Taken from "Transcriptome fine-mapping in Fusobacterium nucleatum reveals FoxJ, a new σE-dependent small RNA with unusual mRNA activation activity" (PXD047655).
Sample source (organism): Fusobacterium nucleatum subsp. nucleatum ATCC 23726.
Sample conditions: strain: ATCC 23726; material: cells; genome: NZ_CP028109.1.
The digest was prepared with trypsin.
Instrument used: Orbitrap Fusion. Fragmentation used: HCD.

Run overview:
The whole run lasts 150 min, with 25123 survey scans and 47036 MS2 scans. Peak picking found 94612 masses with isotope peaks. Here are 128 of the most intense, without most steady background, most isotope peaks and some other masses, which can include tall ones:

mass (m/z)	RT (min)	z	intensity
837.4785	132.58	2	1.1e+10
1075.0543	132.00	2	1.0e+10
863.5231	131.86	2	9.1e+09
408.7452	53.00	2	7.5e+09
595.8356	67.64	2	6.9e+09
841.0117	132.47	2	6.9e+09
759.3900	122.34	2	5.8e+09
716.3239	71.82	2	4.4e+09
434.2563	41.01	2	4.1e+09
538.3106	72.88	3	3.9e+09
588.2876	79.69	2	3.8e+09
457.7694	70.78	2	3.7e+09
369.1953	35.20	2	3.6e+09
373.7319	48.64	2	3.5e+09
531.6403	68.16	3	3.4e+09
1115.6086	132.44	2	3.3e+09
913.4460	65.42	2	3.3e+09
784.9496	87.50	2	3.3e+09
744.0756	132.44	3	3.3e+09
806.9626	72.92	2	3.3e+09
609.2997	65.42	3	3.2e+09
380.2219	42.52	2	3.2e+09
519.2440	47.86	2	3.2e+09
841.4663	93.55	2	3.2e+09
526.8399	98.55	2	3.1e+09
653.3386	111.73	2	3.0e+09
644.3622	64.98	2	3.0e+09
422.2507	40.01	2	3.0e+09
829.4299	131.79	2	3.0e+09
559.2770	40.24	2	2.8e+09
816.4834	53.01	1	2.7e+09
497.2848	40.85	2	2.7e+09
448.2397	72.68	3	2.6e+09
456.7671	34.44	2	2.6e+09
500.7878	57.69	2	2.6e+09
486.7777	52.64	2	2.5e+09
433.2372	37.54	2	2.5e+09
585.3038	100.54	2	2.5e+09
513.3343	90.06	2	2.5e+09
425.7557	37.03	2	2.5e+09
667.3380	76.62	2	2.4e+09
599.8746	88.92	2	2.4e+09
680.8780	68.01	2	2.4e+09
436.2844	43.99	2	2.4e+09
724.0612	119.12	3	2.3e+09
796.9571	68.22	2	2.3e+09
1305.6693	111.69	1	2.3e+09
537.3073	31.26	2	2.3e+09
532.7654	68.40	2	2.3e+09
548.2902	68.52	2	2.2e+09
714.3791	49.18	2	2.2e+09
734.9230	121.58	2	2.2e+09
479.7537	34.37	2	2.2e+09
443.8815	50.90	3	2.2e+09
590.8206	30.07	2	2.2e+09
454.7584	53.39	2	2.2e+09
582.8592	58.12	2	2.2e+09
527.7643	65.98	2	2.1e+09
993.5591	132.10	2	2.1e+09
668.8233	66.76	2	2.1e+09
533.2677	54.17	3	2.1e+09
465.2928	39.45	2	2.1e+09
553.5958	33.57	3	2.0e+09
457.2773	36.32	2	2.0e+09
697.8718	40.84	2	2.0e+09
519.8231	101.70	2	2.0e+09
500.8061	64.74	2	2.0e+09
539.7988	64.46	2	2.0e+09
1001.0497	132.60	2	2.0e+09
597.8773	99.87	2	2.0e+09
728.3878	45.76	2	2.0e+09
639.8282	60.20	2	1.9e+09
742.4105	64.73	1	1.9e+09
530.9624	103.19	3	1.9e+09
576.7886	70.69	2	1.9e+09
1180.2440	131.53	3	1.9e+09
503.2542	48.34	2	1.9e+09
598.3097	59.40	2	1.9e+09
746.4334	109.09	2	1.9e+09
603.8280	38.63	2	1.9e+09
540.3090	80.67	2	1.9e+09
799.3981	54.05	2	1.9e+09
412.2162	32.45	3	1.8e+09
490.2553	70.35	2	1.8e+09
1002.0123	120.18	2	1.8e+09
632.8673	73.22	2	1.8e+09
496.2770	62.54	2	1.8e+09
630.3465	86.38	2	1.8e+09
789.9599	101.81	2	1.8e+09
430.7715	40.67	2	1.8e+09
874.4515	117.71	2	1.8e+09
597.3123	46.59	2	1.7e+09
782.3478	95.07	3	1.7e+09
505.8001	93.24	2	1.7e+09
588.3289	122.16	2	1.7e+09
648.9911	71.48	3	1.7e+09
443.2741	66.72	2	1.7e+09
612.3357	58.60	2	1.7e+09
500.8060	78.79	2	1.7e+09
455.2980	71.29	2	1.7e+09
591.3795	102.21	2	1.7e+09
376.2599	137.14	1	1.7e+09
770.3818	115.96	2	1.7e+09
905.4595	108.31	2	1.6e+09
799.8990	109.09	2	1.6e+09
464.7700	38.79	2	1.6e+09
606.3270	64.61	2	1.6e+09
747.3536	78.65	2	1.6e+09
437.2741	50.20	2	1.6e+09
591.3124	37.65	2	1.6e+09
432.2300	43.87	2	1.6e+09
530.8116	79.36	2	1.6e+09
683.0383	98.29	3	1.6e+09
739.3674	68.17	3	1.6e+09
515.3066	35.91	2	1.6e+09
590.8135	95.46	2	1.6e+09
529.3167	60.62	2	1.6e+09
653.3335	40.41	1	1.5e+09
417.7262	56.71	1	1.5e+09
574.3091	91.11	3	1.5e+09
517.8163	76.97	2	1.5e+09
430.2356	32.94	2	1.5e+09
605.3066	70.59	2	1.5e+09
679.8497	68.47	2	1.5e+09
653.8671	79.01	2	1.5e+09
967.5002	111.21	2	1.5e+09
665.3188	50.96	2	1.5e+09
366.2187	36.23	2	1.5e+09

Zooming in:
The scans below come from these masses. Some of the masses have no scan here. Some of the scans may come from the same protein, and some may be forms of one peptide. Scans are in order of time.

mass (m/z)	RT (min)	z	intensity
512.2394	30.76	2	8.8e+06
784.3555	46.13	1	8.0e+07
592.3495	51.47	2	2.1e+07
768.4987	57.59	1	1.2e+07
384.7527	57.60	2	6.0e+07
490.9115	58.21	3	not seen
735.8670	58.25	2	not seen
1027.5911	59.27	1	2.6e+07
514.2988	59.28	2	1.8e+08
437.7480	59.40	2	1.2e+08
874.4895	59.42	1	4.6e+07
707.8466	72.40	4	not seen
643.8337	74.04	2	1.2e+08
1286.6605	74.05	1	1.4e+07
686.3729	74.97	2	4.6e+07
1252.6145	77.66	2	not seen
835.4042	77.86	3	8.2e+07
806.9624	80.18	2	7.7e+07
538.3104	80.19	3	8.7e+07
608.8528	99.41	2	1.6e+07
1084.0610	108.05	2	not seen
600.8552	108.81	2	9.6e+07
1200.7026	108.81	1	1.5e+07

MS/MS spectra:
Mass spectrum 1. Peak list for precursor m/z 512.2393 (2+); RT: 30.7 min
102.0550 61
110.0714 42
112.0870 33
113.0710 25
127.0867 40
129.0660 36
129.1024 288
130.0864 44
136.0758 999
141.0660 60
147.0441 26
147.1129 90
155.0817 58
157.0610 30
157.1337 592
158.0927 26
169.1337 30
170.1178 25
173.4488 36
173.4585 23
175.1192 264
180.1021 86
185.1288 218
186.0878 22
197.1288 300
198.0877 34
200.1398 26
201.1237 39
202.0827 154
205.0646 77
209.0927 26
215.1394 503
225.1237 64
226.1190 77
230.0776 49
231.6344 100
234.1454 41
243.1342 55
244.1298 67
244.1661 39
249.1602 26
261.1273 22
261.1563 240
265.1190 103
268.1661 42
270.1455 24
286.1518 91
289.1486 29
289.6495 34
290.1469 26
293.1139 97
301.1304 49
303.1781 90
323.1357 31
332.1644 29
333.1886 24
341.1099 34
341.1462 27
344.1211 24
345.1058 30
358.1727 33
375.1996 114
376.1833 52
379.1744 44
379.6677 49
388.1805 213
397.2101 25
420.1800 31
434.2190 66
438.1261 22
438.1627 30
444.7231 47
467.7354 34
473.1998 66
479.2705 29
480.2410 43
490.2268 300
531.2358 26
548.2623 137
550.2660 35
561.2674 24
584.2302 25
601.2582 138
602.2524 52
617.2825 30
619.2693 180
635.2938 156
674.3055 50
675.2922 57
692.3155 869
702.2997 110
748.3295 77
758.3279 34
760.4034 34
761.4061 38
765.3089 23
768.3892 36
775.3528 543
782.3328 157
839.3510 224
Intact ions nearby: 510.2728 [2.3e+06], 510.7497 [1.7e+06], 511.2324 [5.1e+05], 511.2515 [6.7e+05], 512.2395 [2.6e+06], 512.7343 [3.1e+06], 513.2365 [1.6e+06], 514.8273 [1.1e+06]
Possible identities:
1. ALM[Oxidation]GSNMQR: almost certain, 99%
From: DNA-directed RNA polymerase subunit beta (rpoB, Q8RHI6)
Ions assigned: 112.09 [imm(R-NH3)], 157.13 [a2], 158.09 [y1-NH3], 175.12 [y1], 185.13 [b2], 268.17 [b3-CH4SO], 286.15 [y2-NH3], 303.18 [y2], 332.16 [b3], 388.18 [y7-CH4SO++], 420.18 [y7++], 434.22 [y3], 480.24 [precursor-CH4SO++], 531.24 [y4-NH3], 548.26 [y4], 617.28 [y5-H2O], 635.29 [y5], 674.31 [y6-H2O], 675.29 [y6-NH3], 692.32 [y6], 775.35 [y7-CH4SO], 839.35 [y7]

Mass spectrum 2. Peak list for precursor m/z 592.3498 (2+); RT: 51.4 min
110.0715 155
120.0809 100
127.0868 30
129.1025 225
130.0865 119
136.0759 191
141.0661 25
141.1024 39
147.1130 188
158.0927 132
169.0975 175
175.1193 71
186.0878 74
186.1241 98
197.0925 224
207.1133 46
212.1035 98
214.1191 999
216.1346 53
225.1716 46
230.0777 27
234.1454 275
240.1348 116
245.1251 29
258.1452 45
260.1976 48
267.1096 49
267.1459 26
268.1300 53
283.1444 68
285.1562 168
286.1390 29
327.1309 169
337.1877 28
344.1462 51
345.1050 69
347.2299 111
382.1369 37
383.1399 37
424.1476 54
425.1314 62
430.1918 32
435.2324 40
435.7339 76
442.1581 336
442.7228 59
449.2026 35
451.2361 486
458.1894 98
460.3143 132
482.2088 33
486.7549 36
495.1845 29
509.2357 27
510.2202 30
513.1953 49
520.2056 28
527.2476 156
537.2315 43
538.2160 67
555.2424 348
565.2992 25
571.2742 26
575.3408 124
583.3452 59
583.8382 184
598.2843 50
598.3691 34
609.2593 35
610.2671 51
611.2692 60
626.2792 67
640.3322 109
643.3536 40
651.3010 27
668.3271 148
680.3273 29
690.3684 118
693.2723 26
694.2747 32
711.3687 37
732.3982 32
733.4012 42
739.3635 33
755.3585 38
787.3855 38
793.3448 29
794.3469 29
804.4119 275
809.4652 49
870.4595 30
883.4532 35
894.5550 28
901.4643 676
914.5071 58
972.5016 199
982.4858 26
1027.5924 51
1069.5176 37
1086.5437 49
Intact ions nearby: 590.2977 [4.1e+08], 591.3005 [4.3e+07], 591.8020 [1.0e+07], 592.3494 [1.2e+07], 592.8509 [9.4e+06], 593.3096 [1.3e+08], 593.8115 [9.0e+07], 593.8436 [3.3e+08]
Possible identities:
1. RISALGPGGLSR: highly likely, 90%
From: DNA-directed RNA polymerase subunit beta (rpoB, Q8RHI6)
Ions assigned: 158.09 [y1-NH3], 175.12 [y1], 245.13 [y2-NH3], 285.16 [y6-NH3++], 583.35 [precursor-H2O++], 583.84 [precursor-NH3++], 598.37 [b6], 643.35 [y7], 809.47 [b9], 914.51 [y10], 1027.59 [y11]
Probably mixed in: VNAPNDDLISK [z=2] - 147.11 [y1], 214.12 [b2], 234.15 [y2], 347.23 [y3], 460.31 [y4], 575.34 [y5], 690.37 [y6], 804.41 [y7], 901.46 [y8], 972.50 [y9], 1086.54 [y10]

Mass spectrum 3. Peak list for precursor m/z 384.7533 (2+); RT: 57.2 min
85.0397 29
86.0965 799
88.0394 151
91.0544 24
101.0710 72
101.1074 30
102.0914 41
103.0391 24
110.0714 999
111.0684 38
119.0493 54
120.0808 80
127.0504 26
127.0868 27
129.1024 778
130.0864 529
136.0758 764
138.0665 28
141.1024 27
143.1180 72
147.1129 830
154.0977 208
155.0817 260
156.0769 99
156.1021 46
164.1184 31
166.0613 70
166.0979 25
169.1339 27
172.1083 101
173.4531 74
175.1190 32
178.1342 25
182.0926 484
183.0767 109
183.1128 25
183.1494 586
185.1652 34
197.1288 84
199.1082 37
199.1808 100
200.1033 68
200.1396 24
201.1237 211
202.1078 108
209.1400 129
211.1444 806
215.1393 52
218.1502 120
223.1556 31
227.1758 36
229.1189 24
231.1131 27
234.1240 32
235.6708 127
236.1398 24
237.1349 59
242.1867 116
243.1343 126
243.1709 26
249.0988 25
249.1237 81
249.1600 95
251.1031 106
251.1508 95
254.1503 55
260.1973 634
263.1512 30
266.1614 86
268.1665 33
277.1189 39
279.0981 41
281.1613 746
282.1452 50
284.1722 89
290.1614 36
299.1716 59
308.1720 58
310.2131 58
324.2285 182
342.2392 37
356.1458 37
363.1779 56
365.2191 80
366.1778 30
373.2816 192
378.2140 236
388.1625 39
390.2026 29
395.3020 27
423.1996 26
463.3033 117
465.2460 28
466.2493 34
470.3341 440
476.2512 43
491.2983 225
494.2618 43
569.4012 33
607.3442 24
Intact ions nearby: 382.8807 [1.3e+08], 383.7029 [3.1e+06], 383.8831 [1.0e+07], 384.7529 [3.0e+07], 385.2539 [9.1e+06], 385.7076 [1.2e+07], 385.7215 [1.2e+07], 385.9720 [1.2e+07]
Possible identities:
1. QAVPLLK: almost certain, 98%
From: DNA-directed RNA polymerase subunit beta (rpoB, Q8RHI6)
Ions assigned: 86.10 [imm(L/I)], 101.07 [a1], 101.11 [imm(K)], 129.10 [y1-H2O], 130.09 [y1-NH3], 147.11 [y1], 169.13 [int VP-CO], 172.11 [a2], 182.09 [b2-H2O], 183.08 [b2-NH3], 183.15 [int PL-CO], 197.13 [int VP], 199.18 [int LL-CO], 200.10 [b2], 211.14 [int PL], 227.18 [int LL], 235.67 [y4++], 242.19 [y2-H2O], 243.17 [y2-NH3], 260.20 [y2], 268.17 [int AVP], 281.16 [b3-H2O], 282.15 [b3-NH3], 299.17 [b3], 310.21 [int VPL], 324.23 [int PLL], 373.28 [y3], 378.21 [b4-H2O], 470.33 [y4], 491.30 [b5-H2O], 569.40 [y5]

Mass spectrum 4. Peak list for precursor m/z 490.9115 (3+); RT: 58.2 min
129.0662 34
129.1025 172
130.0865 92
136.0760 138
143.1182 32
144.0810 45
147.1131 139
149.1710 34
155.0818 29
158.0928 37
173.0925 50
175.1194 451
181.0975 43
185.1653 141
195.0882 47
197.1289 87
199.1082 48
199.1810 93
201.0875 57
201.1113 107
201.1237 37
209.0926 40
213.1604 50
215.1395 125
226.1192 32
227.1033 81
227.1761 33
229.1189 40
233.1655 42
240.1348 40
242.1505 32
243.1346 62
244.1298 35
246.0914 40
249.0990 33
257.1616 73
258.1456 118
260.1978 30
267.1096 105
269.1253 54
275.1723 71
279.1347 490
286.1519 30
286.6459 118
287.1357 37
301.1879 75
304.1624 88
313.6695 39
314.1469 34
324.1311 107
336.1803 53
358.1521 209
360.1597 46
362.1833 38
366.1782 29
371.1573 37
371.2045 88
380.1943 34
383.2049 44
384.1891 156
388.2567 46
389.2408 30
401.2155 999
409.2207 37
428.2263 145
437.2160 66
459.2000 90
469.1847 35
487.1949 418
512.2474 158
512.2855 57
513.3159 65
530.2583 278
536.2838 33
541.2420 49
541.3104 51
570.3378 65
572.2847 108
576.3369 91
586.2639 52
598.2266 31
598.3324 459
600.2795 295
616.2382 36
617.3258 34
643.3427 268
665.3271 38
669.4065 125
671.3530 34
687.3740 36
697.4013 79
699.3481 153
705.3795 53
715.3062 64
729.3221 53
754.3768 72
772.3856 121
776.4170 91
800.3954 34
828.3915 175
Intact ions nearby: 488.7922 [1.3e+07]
Possible identities:
1. YGHEIVEIEPER: almost certain, 99%
From: DNA-directed RNA polymerase subunit beta (rpoB, Q8RHI6)
Ions assigned: 136.08 [imm(Y)], 158.09 [y1-NH3], 175.12 [y1], 185.17 [int IV-CO], 195.09 [int GH], 199.11 [int EP-CO], 201.11 [y3++], 201.12 [int VE-CO], 209.09 [int EP-H2O], 213.16 [int IV], 215.14 [int EI-CO], 227.10 [int EP], 229.12 [int VE], 243.13 [int EI], 249.10 [int HE-H2O], 267.11 [int HE], 286.15 [y2-H2O], 287.14 [y2-NH3], 304.16 [y2], 324.13 [int GHE], 358.15 [b3], 362.18 [int HEI-H2O], 380.19 [int HEI], 383.20 [y3-H2O], 384.19 [y3-NH3], 401.22 [y3], 437.22 [int GHEI], 459.20 [a4], 469.18 [b4-H2O], 487.19 [b4], 512.25 [y4-H2O], 530.26 [y4], 572.28 [a5], 600.28 [b5], 643.34 [y5], 671.35 [a6], 699.35 [b6], 754.38 [y6-H2O], 772.39 [y6], 800.40 [a7], 828.39 [b7]

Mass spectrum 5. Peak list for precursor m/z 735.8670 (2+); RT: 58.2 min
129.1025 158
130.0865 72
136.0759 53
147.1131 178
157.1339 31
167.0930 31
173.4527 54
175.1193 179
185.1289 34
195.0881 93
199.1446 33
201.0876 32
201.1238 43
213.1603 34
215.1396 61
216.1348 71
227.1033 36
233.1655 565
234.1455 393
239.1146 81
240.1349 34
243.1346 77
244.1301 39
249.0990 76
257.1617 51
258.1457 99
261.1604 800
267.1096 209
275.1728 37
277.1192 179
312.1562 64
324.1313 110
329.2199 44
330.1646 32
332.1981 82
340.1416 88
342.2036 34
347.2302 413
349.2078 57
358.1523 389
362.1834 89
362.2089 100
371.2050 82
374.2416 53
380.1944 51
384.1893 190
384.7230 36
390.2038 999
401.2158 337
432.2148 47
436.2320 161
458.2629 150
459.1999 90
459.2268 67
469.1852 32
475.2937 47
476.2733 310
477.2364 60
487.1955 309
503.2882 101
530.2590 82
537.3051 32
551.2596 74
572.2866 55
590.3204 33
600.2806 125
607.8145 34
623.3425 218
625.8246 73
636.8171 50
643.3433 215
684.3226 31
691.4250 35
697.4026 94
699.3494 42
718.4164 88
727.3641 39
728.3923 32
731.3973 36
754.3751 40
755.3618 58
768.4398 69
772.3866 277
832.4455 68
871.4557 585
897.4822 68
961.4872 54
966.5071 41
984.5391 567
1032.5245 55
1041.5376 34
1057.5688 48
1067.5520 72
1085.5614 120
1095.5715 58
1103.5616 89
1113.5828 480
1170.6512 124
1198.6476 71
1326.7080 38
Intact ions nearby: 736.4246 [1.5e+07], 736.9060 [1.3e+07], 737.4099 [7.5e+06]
Same neutral mass as scan 4, at another charge and at about the same time. The peaks in common include scan 4's b4, b5, b6, y1, y3, y4, y5 and y6.
Possible identities:
1. YGHEIVEIEPER: almost certain, 99%
From: DNA-directed RNA polymerase subunit beta (rpoB, Q8RHI6)
Ions assigned: 136.08 [imm(Y)], 175.12 [y1], 324.13 [int GHE], 340.14 [b3-H2O], 342.20 [int EIV], 358.15 [b3], 362.18 [int HEI-H2O], 380.19 [int HEI], 384.19 [y3-NH3], 401.22 [y3], 436.23 [y7++], 459.20 [a4], 469.19 [b4-H2O], 487.20 [b4], 530.26 [y4], 572.29 [a5], 600.28 [b5], 625.82 [y10++], 643.34 [y5], 699.35 [b6], 754.38 [y6-H2O], 755.36 [y6-NH3], 772.39 [y6], 871.46 [y7], 984.54 [y8], 1095.57 [y9-H2O], 1113.58 [y9]

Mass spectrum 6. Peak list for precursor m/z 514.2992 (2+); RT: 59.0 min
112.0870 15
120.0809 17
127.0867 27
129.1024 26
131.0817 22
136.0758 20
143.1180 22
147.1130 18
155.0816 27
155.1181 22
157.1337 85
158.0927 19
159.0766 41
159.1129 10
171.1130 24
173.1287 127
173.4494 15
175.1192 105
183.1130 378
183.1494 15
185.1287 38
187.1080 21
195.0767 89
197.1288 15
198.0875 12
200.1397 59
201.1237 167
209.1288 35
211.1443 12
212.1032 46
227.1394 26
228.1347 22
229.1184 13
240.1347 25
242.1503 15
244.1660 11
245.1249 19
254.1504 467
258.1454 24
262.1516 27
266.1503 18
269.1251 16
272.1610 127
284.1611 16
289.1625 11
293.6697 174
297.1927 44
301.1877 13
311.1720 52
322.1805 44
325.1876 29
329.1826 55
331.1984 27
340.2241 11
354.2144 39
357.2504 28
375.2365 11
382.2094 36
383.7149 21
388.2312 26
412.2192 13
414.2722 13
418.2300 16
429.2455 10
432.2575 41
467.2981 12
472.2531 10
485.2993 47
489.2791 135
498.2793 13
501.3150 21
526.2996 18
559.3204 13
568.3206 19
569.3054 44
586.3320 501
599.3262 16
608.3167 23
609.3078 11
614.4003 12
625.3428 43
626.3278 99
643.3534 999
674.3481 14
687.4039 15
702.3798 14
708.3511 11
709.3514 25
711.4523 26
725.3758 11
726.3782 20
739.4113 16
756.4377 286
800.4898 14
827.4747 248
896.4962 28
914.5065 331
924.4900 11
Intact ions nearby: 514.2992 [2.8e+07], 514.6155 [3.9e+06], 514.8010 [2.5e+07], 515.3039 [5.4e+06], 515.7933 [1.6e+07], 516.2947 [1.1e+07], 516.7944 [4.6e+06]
Against scan 2, the neutral mass is about 156.10 Da lighter. The peaks in common include that scan's y1, y7 and y10.
Possible identities:
1. ISALGPGGLSR: almost certain, 99%
From: DNA-directed RNA polymerase subunit beta (rpoB, Q8RHI6)
Ions assigned: 112.09 [imm(R-NH3)], 127.09 [int GP-CO], 131.08 [int SA-CO], 143.12 [int LG-CO], 155.08 [int GP], 157.13 [int AL-CO], 158.09 [y1-NH3], 159.08 [int SA], 171.11 [int LG], 173.13 [a2], 175.12 [y1], 183.11 [b2-H2O], 185.13 [int AL], 201.12 [b2], 212.10 [int GPG], 228.13 [int GGL], 240.13 [int GLS-H2O], 242.15 [int ALG], 244.17 [a3], 245.12 [y2-NH3], 254.15 [b3-H2O], 258.15 [int GLS], 262.15 [y2], 269.13 [int GPGG], 272.16 [b3], 293.67 [y6++], 322.18 [y7++], 325.19 [int LGPG], 329.18 [int SALG], 375.24 [y3], 412.22 [int PGGLS], 432.26 [y4], 472.25 [y5-NH3], 489.28 [y5], 568.32 [y6-H2O], 569.31 [y6-NH3], 586.33 [y6], 625.34 [y7-H2O], 626.33 [y7-NH3], 643.35 [y7], 739.41 [y8-NH3], 756.44 [y8], 827.47 [y9], 896.50 [y10-H2O], 914.51 [y10]

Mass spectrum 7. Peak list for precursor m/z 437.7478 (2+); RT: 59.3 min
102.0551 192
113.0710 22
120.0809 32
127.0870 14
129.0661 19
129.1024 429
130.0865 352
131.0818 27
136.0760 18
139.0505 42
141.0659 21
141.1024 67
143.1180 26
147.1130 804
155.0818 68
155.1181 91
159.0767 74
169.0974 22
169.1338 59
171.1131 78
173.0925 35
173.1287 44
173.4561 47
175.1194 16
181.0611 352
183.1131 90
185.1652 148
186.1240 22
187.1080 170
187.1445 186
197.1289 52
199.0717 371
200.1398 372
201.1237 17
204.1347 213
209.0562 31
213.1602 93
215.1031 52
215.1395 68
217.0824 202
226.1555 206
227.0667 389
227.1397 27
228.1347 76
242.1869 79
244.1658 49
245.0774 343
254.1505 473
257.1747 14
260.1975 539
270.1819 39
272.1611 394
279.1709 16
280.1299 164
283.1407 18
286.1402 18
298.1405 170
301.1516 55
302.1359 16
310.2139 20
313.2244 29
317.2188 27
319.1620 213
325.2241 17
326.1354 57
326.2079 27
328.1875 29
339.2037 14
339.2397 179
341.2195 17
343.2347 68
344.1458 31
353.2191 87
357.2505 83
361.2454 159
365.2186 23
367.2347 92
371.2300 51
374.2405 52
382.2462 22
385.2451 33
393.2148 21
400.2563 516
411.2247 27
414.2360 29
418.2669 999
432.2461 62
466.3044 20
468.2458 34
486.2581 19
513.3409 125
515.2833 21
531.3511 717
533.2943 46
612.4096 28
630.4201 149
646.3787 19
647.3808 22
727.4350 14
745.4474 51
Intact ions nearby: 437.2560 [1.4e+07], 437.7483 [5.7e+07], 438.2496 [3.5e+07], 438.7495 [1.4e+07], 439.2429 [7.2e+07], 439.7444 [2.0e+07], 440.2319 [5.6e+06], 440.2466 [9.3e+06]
Possible identities:
1. EDVLGTIK: almost certain, 99%
From: DNA-directed RNA polymerase subunit beta (rpoB, Q8RHI6)
Ions assigned: 102.06 [a1], 129.10 [y1-H2O], 130.09 [y1-NH3], 131.08 [int GT-CO], 141.07 [int GT-H2O], 143.12 [int LG-CO], 147.11 [y1], 159.08 [int GT], 171.11 [int LG], 185.17 [int VL-CO], 187.11 [int DV-CO], 187.14 [int TI-CO], 197.13 [int TI-H2O], 201.12 [y4-NH3++], 213.16 [int VL], 215.10 [int DV], 215.14 [int TI], 217.08 [a2], 227.07 [b2-H2O], 242.19 [y2-H2O], 245.08 [b2], 254.15 [int LGT-H2O], 257.17 [y5-H2O++], 260.20 [y2], 270.18 [int VLG], 272.16 [int LGT], 326.14 [b3-H2O], 328.19 [int DVL], 343.23 [y3-H2O], 344.15 [b3], 361.25 [y3], 371.23 [int VLGT], 385.25 [int LGTI], 400.26 [y4-H2O], 418.27 [y4], 513.34 [y5-H2O], 531.35 [y5], 612.41 [y6-H2O], 630.42 [y6], 727.44 [y7-H2O], 745.45 [y7]

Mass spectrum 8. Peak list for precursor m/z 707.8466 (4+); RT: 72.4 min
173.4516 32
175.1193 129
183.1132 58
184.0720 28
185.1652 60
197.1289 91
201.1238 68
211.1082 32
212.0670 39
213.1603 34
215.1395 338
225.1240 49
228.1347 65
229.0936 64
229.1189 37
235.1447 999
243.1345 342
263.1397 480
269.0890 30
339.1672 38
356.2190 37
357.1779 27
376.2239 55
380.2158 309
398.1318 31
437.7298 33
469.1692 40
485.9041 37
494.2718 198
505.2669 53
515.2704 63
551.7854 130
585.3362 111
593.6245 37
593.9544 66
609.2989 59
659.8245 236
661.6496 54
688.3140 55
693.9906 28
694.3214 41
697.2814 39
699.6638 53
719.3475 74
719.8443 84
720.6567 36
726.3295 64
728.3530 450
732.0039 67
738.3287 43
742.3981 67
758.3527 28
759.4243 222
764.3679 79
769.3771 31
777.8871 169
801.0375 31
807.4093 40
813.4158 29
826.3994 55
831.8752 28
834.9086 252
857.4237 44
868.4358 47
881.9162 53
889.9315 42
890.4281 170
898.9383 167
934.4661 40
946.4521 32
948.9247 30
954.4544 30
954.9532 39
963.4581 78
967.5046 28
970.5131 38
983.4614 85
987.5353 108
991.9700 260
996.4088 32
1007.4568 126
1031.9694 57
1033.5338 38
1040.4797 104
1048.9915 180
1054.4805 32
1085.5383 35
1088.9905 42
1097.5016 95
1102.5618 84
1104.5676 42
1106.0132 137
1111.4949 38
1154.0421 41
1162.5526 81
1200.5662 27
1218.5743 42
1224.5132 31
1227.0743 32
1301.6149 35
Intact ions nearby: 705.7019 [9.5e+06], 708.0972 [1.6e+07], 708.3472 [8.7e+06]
Possible identities:
1. YVIELNNGEQNVHTDDIDNLSNRR: almost certain, 99%
From: DNA-directed RNA polymerase subunit beta (rpoB, Q8RHI6)
Ions assigned: 175.12 [y1], 183.11 [int LS-H2O], 185.17 [int VI-CO], 201.12 [int LS], 213.16 [int VI], 215.14 [int IE-CO], 225.12 [int IE-H2O], 228.13 [int LN], 229.09 [int NN], 229.12 [int DI], 235.14 [a2], 243.13 [int IE], 263.14 [b2], 339.17 [int ELN-H2O], 356.22 [int IEL], 357.18 [int ELN], 376.22 [b3], 380.22 [y6++], 437.73 [y7++], 469.17 [int HTDD], 485.90 [y12+++], 494.27 [y8++], 505.27 [b4], 515.27 [y4-NH3], 551.79 [y9++], 609.30 [y10++], 659.82 [y11++], 661.65 [y17+++], 699.66 [y18+++], 719.35 [y12-H2O++], 719.84 [y12-NH3++], 728.35 [y12++], 742.40 [y6-NH3], 759.42 [y6], 769.38 [y13-NH3++], 777.89 [y13++], 826.40 [y14-NH3++], 834.91 [y14++], 857.42 [y7-NH3], 889.93 [y15-H2O++], 890.43 [y15-NH3++], 898.94 [y15++], 954.45 [y16-H2O++], 954.95 [y16-NH3++], 963.46 [y16++], 970.51 [y8-NH3], 983.46 [y17-NH3++], 987.54 [y8], 991.97 [y17++], 1040.48 [y18-NH3++], 1048.99 [y18++], 1085.54 [y9-NH3], 1097.50 [y19-NH3++], 1102.56 [y9], 1106.01 [y19++], 1154.04 [y20-NH3++], 1162.55 [y20++], 1200.57 [y10-NH3], 1218.57 [y21-NH3++], 1227.07 [y21++], 1301.61 [y11-NH3]

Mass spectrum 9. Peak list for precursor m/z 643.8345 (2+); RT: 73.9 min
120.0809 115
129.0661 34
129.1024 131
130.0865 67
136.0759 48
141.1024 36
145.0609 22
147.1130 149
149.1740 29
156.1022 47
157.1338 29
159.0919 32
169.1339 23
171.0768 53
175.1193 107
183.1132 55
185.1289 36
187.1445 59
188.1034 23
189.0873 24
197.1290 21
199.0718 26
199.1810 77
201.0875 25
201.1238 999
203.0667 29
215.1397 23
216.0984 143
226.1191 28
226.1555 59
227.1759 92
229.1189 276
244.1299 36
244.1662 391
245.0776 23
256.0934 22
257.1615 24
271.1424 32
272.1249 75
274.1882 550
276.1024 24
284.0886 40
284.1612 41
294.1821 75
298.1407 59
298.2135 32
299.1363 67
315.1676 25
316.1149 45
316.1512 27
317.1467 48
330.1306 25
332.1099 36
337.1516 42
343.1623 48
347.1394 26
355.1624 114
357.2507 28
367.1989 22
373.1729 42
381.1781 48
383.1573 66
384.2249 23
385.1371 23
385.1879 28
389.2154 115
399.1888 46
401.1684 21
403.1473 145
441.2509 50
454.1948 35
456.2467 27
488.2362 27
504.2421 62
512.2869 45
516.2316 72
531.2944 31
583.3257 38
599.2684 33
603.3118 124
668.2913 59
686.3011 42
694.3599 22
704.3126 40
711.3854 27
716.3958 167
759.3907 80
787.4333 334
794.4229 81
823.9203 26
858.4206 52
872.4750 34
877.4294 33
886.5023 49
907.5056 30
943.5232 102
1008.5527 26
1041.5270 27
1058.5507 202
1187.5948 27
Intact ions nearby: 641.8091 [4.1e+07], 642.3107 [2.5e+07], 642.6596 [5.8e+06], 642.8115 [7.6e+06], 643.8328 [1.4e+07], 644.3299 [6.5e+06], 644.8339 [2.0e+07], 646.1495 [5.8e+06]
Possible identities:
1. VEN[Deamidated]GVALVDDVR: almost certain, 98%
From: DNA-directed RNA polymerase subunit beta (rpoB, Q8RHI6)
Ions assigned: 157.13 [int AL-CO], 175.12 [y1], 185.13 [int AL], 201.12 [a2], 229.12 [b2], 245.08 [int EN[Deamidated]], 257.16 [y2-NH3], 272.12 [int N[Deamidated]GV], 274.19 [y2], 316.15 [a3], 330.13 [int VDD], 343.16 [int N[Deamidated]GVA], 373.17 [a4], 383.16 [b4-H2O], 389.22 [y3], 401.17 [b4], 504.24 [y4], 603.31 [y5], 716.40 [y6], 787.43 [y7], 886.50 [y8], 943.52 [y9], 1041.53 [y10-NH3], 1058.55 [y10], 1187.59 [y11]

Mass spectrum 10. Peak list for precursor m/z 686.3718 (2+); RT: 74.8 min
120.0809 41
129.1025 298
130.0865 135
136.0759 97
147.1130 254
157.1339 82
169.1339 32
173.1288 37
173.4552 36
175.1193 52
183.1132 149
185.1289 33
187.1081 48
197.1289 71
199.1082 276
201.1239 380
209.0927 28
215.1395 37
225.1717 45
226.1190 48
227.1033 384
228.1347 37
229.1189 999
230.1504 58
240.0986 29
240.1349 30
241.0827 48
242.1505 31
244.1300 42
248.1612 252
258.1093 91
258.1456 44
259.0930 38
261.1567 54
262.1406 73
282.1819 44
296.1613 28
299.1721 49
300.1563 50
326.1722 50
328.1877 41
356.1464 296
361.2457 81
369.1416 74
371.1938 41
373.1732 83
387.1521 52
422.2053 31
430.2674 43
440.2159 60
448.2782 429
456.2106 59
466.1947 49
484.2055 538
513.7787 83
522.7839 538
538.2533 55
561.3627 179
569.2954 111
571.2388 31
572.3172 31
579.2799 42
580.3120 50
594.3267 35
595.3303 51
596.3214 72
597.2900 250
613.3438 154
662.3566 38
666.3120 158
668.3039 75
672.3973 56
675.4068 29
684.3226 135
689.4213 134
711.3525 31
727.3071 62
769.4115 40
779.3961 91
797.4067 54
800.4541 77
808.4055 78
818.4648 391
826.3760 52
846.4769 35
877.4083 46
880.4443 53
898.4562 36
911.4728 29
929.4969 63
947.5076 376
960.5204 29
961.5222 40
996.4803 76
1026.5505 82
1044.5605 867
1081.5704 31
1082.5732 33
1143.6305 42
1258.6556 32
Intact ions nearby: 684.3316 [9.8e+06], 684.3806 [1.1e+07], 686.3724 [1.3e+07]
Possible identities:
1. LDVPEEQISLTK: almost certain, 99%
From: DNA-directed RNA polymerase subunit beta (rpoB, Q8RHI6)
Ions assigned: 129.10 [y1-H2O], 130.09 [y1-NH3], 147.11 [y1], 169.13 [int VP-CO], 197.13 [int VP], 199.11 [int PE-CO], 201.12 [a2], 209.09 [int PE-H2O], 215.14 [int LT], 227.10 [int PE], 229.12 [b2], 230.15 [y2-H2O], 240.10 [int EQ-H2O], 241.08 [int EE-H2O], 242.15 [int QI], 248.16 [y2], 258.11 [int EQ], 259.09 [int EE], 326.17 [int VPE], 328.19 [b3], 356.15 [int PEE], 361.25 [y3], 369.14 [int EEQ-H2O], 371.19 [int EQI], 387.15 [int EEQ], 430.27 [y4-H2O], 448.28 [y4], 484.21 [int PEEQ], 513.78 [y9-H2O++], 522.78 [y9++], 561.36 [y5], 572.32 [y10++], 597.29 [int PEEQI], 672.40 [y6-NH3], 684.32 [int PEEQIS], 689.42 [y6], 800.45 [y7-H2O], 818.46 [y7], 929.50 [y8-H2O], 947.51 [y8], 1026.55 [y9-H2O], 1044.56 [y9], 1143.63 [y10], 1258.66 [y11]

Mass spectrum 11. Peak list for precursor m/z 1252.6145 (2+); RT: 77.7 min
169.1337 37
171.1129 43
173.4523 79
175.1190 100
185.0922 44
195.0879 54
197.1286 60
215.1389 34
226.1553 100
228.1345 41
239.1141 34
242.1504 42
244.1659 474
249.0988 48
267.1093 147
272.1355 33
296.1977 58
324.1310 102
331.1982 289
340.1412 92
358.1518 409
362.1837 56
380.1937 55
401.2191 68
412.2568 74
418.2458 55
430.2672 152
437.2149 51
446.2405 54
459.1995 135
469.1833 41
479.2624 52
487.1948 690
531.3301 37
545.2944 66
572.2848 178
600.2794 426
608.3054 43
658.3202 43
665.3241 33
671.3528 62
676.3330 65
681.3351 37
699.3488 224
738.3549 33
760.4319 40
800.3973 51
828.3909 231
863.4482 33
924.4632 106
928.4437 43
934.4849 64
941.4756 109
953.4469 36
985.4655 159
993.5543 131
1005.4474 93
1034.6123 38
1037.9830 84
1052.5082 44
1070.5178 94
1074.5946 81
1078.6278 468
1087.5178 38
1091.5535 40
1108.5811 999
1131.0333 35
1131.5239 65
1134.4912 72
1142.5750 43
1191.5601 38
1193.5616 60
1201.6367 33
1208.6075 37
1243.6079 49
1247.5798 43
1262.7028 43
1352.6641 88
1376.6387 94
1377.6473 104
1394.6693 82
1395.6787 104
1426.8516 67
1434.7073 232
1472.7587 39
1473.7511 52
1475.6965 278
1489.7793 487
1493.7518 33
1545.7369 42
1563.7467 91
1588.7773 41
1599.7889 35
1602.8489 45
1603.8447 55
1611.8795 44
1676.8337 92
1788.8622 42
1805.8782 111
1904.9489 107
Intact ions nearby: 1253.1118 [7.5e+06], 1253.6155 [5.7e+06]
Compared with scan 5, this peptide measures about 1033.49 Da heavier. The peaks in common include that scan's b3, b4, b5 and b6. Shifted by that mass: scan 5's y1 to 1208.61 (y10 here), y3 to 1434.71 (y12 here), y4 to 1563.75 (y13 here), y5 to 1676.83 (y14 here), y6 to 1805.88 (y15 here).
Possible identities:
1. YGHEIVEIEPERVNYMDVSPK: almost certain, 99%
From: DNA-directed RNA polymerase subunit beta (rpoB, Q8RHI6)
Ions assigned: 185.09 [int SP], 195.09 [int GH], 226.16 [y2-H2O], 239.11 [int HE-CO], 244.17 [y2], 249.10 [int HE-H2O], 267.11 [int HE], 324.13 [int GHE], 331.20 [y3], 340.14 [b3-H2O], 358.15 [b3], 362.18 [int HEI-H2O], 380.19 [int HEI], 412.26 [y4-H2O], 430.27 [y4], 437.21 [int GHEI], 459.20 [a4], 469.18 [b4-H2O], 479.26 [int HEIV], 487.19 [b4], 545.29 [y5], 572.28 [a5], 600.28 [b5], 658.32 [y6-H2O], 671.35 [a6], 676.33 [y6], 681.34 [b6-H2O], 699.35 [b6], 800.40 [a7], 828.39 [b7], 941.48 [b8], 953.45 [y8], 1037.98 [b17++], 1052.51 [y9], 1070.52 [b9], 1087.52 [b18++], 1131.03 [b19++], 1142.58 [y19++], 1208.61 [y10], 1243.61 [precursor-H2O++], 1434.71 [y12], 1545.74 [y13-H2O], 1563.75 [y13], 1676.83 [y14], 1788.86 [y15-NH3], 1805.88 [y15], 1904.95 [y16]

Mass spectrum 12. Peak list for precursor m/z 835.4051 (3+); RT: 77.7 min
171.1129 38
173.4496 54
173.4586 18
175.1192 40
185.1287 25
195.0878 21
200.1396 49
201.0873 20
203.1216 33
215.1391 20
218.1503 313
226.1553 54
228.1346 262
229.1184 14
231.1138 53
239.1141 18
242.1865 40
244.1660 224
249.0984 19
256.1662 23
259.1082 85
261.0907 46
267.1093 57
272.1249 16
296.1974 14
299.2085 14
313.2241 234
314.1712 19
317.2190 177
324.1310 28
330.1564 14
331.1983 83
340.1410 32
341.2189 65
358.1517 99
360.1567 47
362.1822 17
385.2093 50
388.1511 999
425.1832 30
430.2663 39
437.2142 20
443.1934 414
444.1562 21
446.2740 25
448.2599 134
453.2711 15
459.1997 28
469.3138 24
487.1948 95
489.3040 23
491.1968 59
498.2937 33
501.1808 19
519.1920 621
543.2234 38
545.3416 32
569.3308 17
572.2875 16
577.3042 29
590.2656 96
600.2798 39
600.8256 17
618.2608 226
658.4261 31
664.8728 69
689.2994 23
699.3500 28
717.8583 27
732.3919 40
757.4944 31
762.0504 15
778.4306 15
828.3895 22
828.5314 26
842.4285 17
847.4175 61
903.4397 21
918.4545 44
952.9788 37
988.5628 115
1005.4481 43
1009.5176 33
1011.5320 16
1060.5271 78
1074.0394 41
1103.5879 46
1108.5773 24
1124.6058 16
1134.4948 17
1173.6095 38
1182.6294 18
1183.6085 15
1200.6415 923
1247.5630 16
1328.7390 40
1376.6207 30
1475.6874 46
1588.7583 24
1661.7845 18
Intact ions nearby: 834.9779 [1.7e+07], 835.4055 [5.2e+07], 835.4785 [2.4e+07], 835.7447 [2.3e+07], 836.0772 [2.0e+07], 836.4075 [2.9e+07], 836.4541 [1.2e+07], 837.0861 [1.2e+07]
The same neutral mass as scan 11, in a different charge state and at about the same time. The peaks in common include that scan's b3, b4, b5, b6, b7, y2, y3 and y4.
Possible identities:
1. YGHEIVEIEPERVNYMDVSPK: highly likely, 90%
From: DNA-directed RNA polymerase subunit beta (rpoB, Q8RHI6)
Ions assigned: 226.16 [y2-H2O], 244.17 [y2], 314.17 [y3-NH3], 330.16 [a3], 331.20 [y3], 340.14 [b3-H2O], 358.15 [b3], 430.27 [y4], 459.20 [a4], 487.19 [b4], 572.29 [a5], 600.28 [b5], 699.35 [b6], 717.86 [y12++], 762.05 [y19+++], 828.39 [b7], 903.44 [y15++], 952.98 [y16++], 1009.52 [y17++], 1074.04 [y18++]
Probably mixed in: LGGLKPDC[Carbamidomethyl]AVIVATVR [z=2] - 171.11 [b2], 175.12 [y1], 228.13 [b3], 341.22 [b4], 446.27 [y4], 469.31 [b5], 545.34 [y5], 658.43 [y6], 757.49 [y7], 828.53 [y8], 988.56 [y9], 1011.53 [b10], 1103.59 [y10], 1200.64 [y11], 1328.74 [y12]

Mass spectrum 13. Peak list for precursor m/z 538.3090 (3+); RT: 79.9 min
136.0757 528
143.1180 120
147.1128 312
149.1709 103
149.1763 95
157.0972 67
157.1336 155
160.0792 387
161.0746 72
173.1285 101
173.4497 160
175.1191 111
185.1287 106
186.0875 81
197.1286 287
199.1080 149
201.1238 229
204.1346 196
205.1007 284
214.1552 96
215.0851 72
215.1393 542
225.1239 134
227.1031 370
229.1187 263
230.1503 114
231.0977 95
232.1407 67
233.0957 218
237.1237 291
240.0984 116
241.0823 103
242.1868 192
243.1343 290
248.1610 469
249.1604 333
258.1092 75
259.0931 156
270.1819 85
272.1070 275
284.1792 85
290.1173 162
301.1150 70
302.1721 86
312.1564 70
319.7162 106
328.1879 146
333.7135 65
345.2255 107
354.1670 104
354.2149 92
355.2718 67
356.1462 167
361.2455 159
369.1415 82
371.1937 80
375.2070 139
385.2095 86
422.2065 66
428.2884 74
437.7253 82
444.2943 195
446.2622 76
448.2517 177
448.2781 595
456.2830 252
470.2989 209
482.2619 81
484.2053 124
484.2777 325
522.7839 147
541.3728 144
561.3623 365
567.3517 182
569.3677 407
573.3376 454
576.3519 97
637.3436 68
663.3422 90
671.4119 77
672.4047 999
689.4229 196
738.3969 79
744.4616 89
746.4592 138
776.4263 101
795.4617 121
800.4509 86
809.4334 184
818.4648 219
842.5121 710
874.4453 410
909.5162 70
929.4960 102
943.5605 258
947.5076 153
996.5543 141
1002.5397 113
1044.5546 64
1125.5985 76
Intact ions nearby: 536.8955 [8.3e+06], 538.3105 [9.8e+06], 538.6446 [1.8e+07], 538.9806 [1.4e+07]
Compared with scan 10, the neutral mass is about 241.18 Da heavier. The peaks in common include that scan's y3, y4, y5, y6, y7, y8, y9 and y9++. Moved by the same mass: scan 10's b2 to 470.30 (b4 here), b3 to 569.37 (b5 here).
Possible identities:
1. LKLDVPEEQISLTK: almost certain, 99%
From: DNA-directed RNA polymerase subunit beta (rpoB, Q8RHI6)
Ions assigned: 147.11 [y1], 230.15 [y2-H2O], 242.19 [b2], 248.16 [y2], 302.17 [int SLT], 312.16 [int DVP], 328.19 [int LDV], 333.71 [b6++], 355.27 [b3], 356.15 [int PEE], 361.25 [y3], 371.19 [int EQI], 448.28 [y4], 456.28 [int KLDV], 470.30 [b4], 484.21 [int PEEQ], 522.78 [y9++], 541.37 [a5], 561.36 [y5], 569.37 [b5], 671.41 [y6-H2O], 689.42 [y6], 795.46 [b7], 800.45 [y7-H2O], 818.46 [y7], 929.50 [y8-H2O], 947.51 [y8], 1044.55 [y9]
Probably mixed in: IEELESYGIKPFGK [z=3] - 204.13 [y2], 243.13 [b2], 576.35 [y5], 746.46 [y7], 909.52 [y8], 996.55 [y9], 1125.60 [y10]

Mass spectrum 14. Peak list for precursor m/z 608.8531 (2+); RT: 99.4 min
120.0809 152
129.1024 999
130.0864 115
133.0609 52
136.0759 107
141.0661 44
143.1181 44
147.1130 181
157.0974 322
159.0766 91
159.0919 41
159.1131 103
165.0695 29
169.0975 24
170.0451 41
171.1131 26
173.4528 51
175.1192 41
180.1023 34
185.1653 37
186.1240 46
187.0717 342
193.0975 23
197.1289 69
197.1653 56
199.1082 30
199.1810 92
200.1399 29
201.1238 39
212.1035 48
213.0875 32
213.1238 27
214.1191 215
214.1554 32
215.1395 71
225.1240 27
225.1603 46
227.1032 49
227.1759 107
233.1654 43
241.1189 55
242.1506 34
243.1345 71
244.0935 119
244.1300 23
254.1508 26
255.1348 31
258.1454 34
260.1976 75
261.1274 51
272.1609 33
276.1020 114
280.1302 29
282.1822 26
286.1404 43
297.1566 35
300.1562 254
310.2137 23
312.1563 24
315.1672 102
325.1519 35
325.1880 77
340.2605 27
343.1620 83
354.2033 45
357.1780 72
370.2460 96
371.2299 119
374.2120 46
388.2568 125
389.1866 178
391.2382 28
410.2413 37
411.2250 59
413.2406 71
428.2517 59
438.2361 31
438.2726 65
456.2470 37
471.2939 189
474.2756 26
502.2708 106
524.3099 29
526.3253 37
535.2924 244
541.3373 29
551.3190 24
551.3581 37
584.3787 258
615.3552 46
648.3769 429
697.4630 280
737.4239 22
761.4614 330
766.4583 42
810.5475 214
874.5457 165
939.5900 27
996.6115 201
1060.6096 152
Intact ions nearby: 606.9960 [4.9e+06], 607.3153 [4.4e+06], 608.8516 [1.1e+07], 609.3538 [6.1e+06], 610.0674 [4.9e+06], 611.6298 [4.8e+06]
Possible identities:
1. GVGELLLM[Oxidation]QIK: almost certain, 99%
From: DNA-directed RNA polymerase subunit beta (rpoB, Q8RHI6)
Ions assigned: 129.10 [a2], 130.09 [y1-NH3], 147.11 [y1], 157.10 [b2], 186.12 [a3], 214.12 [b3], 260.20 [y2], 286.14 [int VGE], 300.16 [int GEL], 315.17 [a4], 325.15 [b4-H2O], 340.26 [int LLL], 343.16 [b4], 370.25 [y3-H2O], 371.23 [y3-NH3], 374.21 [int LLM[Oxidation]], 388.26 [y3], 389.19 [int LM[Oxidation]Q], 413.24 [int GELL], 428.25 [a5], 438.24 [b5-H2O], 456.25 [b5], 471.29 [y4-CH4SO], 502.27 [int LLM[Oxidation]Q], 535.29 [y4], 551.32 [b6-H2O], 584.38 [y5-CH4SO], 648.38 [y5], 697.46 [y6-CH4SO], 761.46 [y6], 810.55 [y7-CH4SO], 874.55 [y7], 939.59 [y8-CH4SO], 996.61 [y9-CH4SO], 1060.61 [y9]

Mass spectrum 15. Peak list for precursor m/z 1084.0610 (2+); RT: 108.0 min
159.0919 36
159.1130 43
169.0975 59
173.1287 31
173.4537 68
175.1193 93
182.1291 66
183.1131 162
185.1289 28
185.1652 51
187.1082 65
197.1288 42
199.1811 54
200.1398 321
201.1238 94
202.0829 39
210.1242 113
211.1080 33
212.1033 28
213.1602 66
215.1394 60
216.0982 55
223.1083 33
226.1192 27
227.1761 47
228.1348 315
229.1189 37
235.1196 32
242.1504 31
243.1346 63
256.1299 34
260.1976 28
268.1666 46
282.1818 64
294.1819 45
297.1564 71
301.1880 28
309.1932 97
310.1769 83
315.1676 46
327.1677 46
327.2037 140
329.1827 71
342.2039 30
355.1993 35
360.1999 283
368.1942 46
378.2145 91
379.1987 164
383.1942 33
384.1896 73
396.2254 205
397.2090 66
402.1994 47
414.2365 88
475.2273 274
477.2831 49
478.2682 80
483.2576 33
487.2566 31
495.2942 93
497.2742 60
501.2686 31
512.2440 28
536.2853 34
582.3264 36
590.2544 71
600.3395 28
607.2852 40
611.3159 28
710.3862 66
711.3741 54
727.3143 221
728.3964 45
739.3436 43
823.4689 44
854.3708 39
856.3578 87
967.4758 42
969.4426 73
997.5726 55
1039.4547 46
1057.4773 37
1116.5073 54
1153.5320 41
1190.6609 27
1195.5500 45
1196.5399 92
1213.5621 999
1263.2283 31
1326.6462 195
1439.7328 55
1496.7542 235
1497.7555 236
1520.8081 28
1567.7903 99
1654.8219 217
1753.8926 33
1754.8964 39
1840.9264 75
Possible identities:
1. QVVSVSAGLIPFLEHDDANR: almost certain, 99%
From: DNA-directed RNA polymerase subunit beta (rpoB, Q8RHI6)
Ions assigned: 159.11 [int VS-CO], 169.10 [int VS-H2O], 175.12 [y1], 187.11 [int VS], 199.18 [int LI-CO], 200.14 [a2], 210.12 [b2-H2O], 211.11 [b2-NH3], 215.14 [int LE-CO], 216.10 [int SAG], 227.18 [int LI], 228.13 [b2], 242.15 [int AGL], 243.13 [int LE], 309.19 [b3-H2O], 310.18 [b3-NH3], 315.17 [int VSAG], 327.20 [b3], 329.18 [int SAGL], 360.20 [y3], 396.23 [b4-H2O], 397.21 [b4-NH3], 414.24 [b4], 475.23 [y4], 487.26 [int PFLE], 495.29 [b5-H2O], 582.33 [b6-H2O], 590.25 [y5], 600.34 [b6], 607.29 [y10++], 710.39 [b8-H2O], 711.37 [b8-NH3], 727.31 [y6], 728.40 [b8], 739.34 [int PFLEHD], 823.47 [b9-H2O], 856.36 [y7], 969.44 [y8], 1116.51 [y9], 1195.55 [y10-H2O], 1196.54 [y10-NH3], 1213.56 [y10], 1326.65 [y11], 1439.73 [y12], 1496.75 [y13], 1497.76 [y13 iso1], 1567.79 [y14], 1654.82 [y15], 1753.89 [y16], 1754.90 [y16 iso1], 1840.93 [y17]

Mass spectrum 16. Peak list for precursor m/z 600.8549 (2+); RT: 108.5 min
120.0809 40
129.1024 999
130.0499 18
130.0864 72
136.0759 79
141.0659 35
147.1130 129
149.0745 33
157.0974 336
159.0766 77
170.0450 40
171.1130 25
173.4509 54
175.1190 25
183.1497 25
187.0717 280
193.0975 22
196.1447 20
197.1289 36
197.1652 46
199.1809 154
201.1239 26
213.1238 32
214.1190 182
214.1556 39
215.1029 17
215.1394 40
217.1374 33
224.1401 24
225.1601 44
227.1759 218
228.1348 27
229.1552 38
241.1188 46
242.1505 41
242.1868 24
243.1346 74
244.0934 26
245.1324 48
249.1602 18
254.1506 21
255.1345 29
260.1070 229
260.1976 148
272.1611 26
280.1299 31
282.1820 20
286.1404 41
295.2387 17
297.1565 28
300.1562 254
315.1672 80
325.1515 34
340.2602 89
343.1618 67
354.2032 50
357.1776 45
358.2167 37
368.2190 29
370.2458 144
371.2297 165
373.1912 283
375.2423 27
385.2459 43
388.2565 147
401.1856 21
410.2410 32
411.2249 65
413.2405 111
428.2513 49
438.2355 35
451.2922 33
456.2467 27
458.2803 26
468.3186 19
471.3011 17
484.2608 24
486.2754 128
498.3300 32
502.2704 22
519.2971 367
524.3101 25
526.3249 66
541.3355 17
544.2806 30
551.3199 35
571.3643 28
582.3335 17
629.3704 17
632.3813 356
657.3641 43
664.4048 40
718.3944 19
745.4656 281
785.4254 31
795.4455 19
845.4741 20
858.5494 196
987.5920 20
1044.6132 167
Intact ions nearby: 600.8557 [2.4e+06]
Against scan 14, the neutral mass is about 16.00 Da lighter. Recurring here: that scan's b2, b3, b4, b5, y1, y2 and y3. Moved by the same mass: that scan's y4 to 519.30, y5 to 632.38, y6 to 745.47, y7 to 858.55, y9 to 1044.61.
Possible identities:
1. GVGELLLMQIK: almost certain, 99%
From: DNA-directed RNA polymerase subunit beta (rpoB, Q8RHI6)
Ions assigned: 129.10 [a2], 130.09 [y1-NH3], 147.11 [y1], 157.10 [b2], 159.08 [int GE-CO], 187.07 [int GE], 199.18 [int LL-CO], 214.12 [b3], 214.16 [int QI-CO], 215.14 [int EL-CO], 217.14 [int LM-CO], 227.18 [int LL], 242.15 [int QI], 242.19 [y2-H2O], 243.13 [int EL], 245.13 [int LM], 260.11 [int MQ], 260.20 [y2], 286.14 [int VGE], 300.16 [int GEL], 315.17 [a4], 325.15 [b4-H2O], 340.26 [int LLL], 343.16 [b4], 358.22 [int LLM], 370.25 [y3-H2O], 371.23 [y3-NH3], 373.19 [int LMQ], 388.26 [y3], 413.24 [int GELL], 428.25 [a5], 438.24 [b5-H2O], 456.25 [b5], 471.30 [int LLLM], 486.28 [int LLMQ], 502.27 [y4-NH3], 519.30 [y4], 551.32 [b6-H2O], 632.38 [y5], 664.40 [b7-H2O], 745.47 [y6], 795.45 [b8-H2O], 858.55 [y7], 987.59 [y8], 1044.61 [y9]

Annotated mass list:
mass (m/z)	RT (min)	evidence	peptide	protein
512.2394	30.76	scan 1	ALM[Oxidation]GSNMQR	rpoB
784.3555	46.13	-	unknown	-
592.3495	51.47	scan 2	RISALGPGGLSR	rpoB
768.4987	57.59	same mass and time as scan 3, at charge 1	QAVPLLK	rpoB
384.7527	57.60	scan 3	QAVPLLK	rpoB
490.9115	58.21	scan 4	YGHEIVEIEPER	rpoB
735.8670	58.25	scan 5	YGHEIVEIEPER	rpoB
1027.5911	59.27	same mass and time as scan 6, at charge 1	ISALGPGGLSR	rpoB
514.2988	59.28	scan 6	ISALGPGGLSR	rpoB
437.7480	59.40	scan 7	EDVLGTIK	rpoB
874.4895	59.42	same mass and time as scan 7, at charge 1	EDVLGTIK	rpoB
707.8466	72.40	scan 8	YVIELNNGEQNVHTDDIDNLSNRR	rpoB
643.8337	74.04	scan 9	VEN[Deamidated]GVALVDDVR	rpoB
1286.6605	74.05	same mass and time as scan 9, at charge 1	VEN[Deamidated]GVALVDDVR	rpoB
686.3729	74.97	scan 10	LDVPEEQISLTK	rpoB
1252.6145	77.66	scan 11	YGHEIVEIEPERVNYMDVSPK	rpoB
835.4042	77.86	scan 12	YGHEIVEIEPERVNYMDVSPK	rpoB
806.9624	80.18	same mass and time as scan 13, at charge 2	LKLDVPEEQISLTK	rpoB
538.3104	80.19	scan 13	LKLDVPEEQISLTK	rpoB
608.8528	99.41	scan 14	GVGELLLM[Oxidation]QIK	rpoB
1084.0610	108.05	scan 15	QVVSVSAGLIPFLEHDDANR	rpoB
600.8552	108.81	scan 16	GVGELLLMQIK	rpoB
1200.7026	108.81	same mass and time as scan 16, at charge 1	GVGELLLMQIK	rpoB

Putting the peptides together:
- Scans 1, 2, 3, 4, 5, 6, 7, 8, 9, 10, 11, 12, 13, 14, 15 and 16: 13 peptides of DNA-directed RNA polymerase subunit beta (rpoB, Q8RHI6). These scans cover residues 365-410, 413-423, 487-498, 552-563 and 596-652 of its 1184 residues.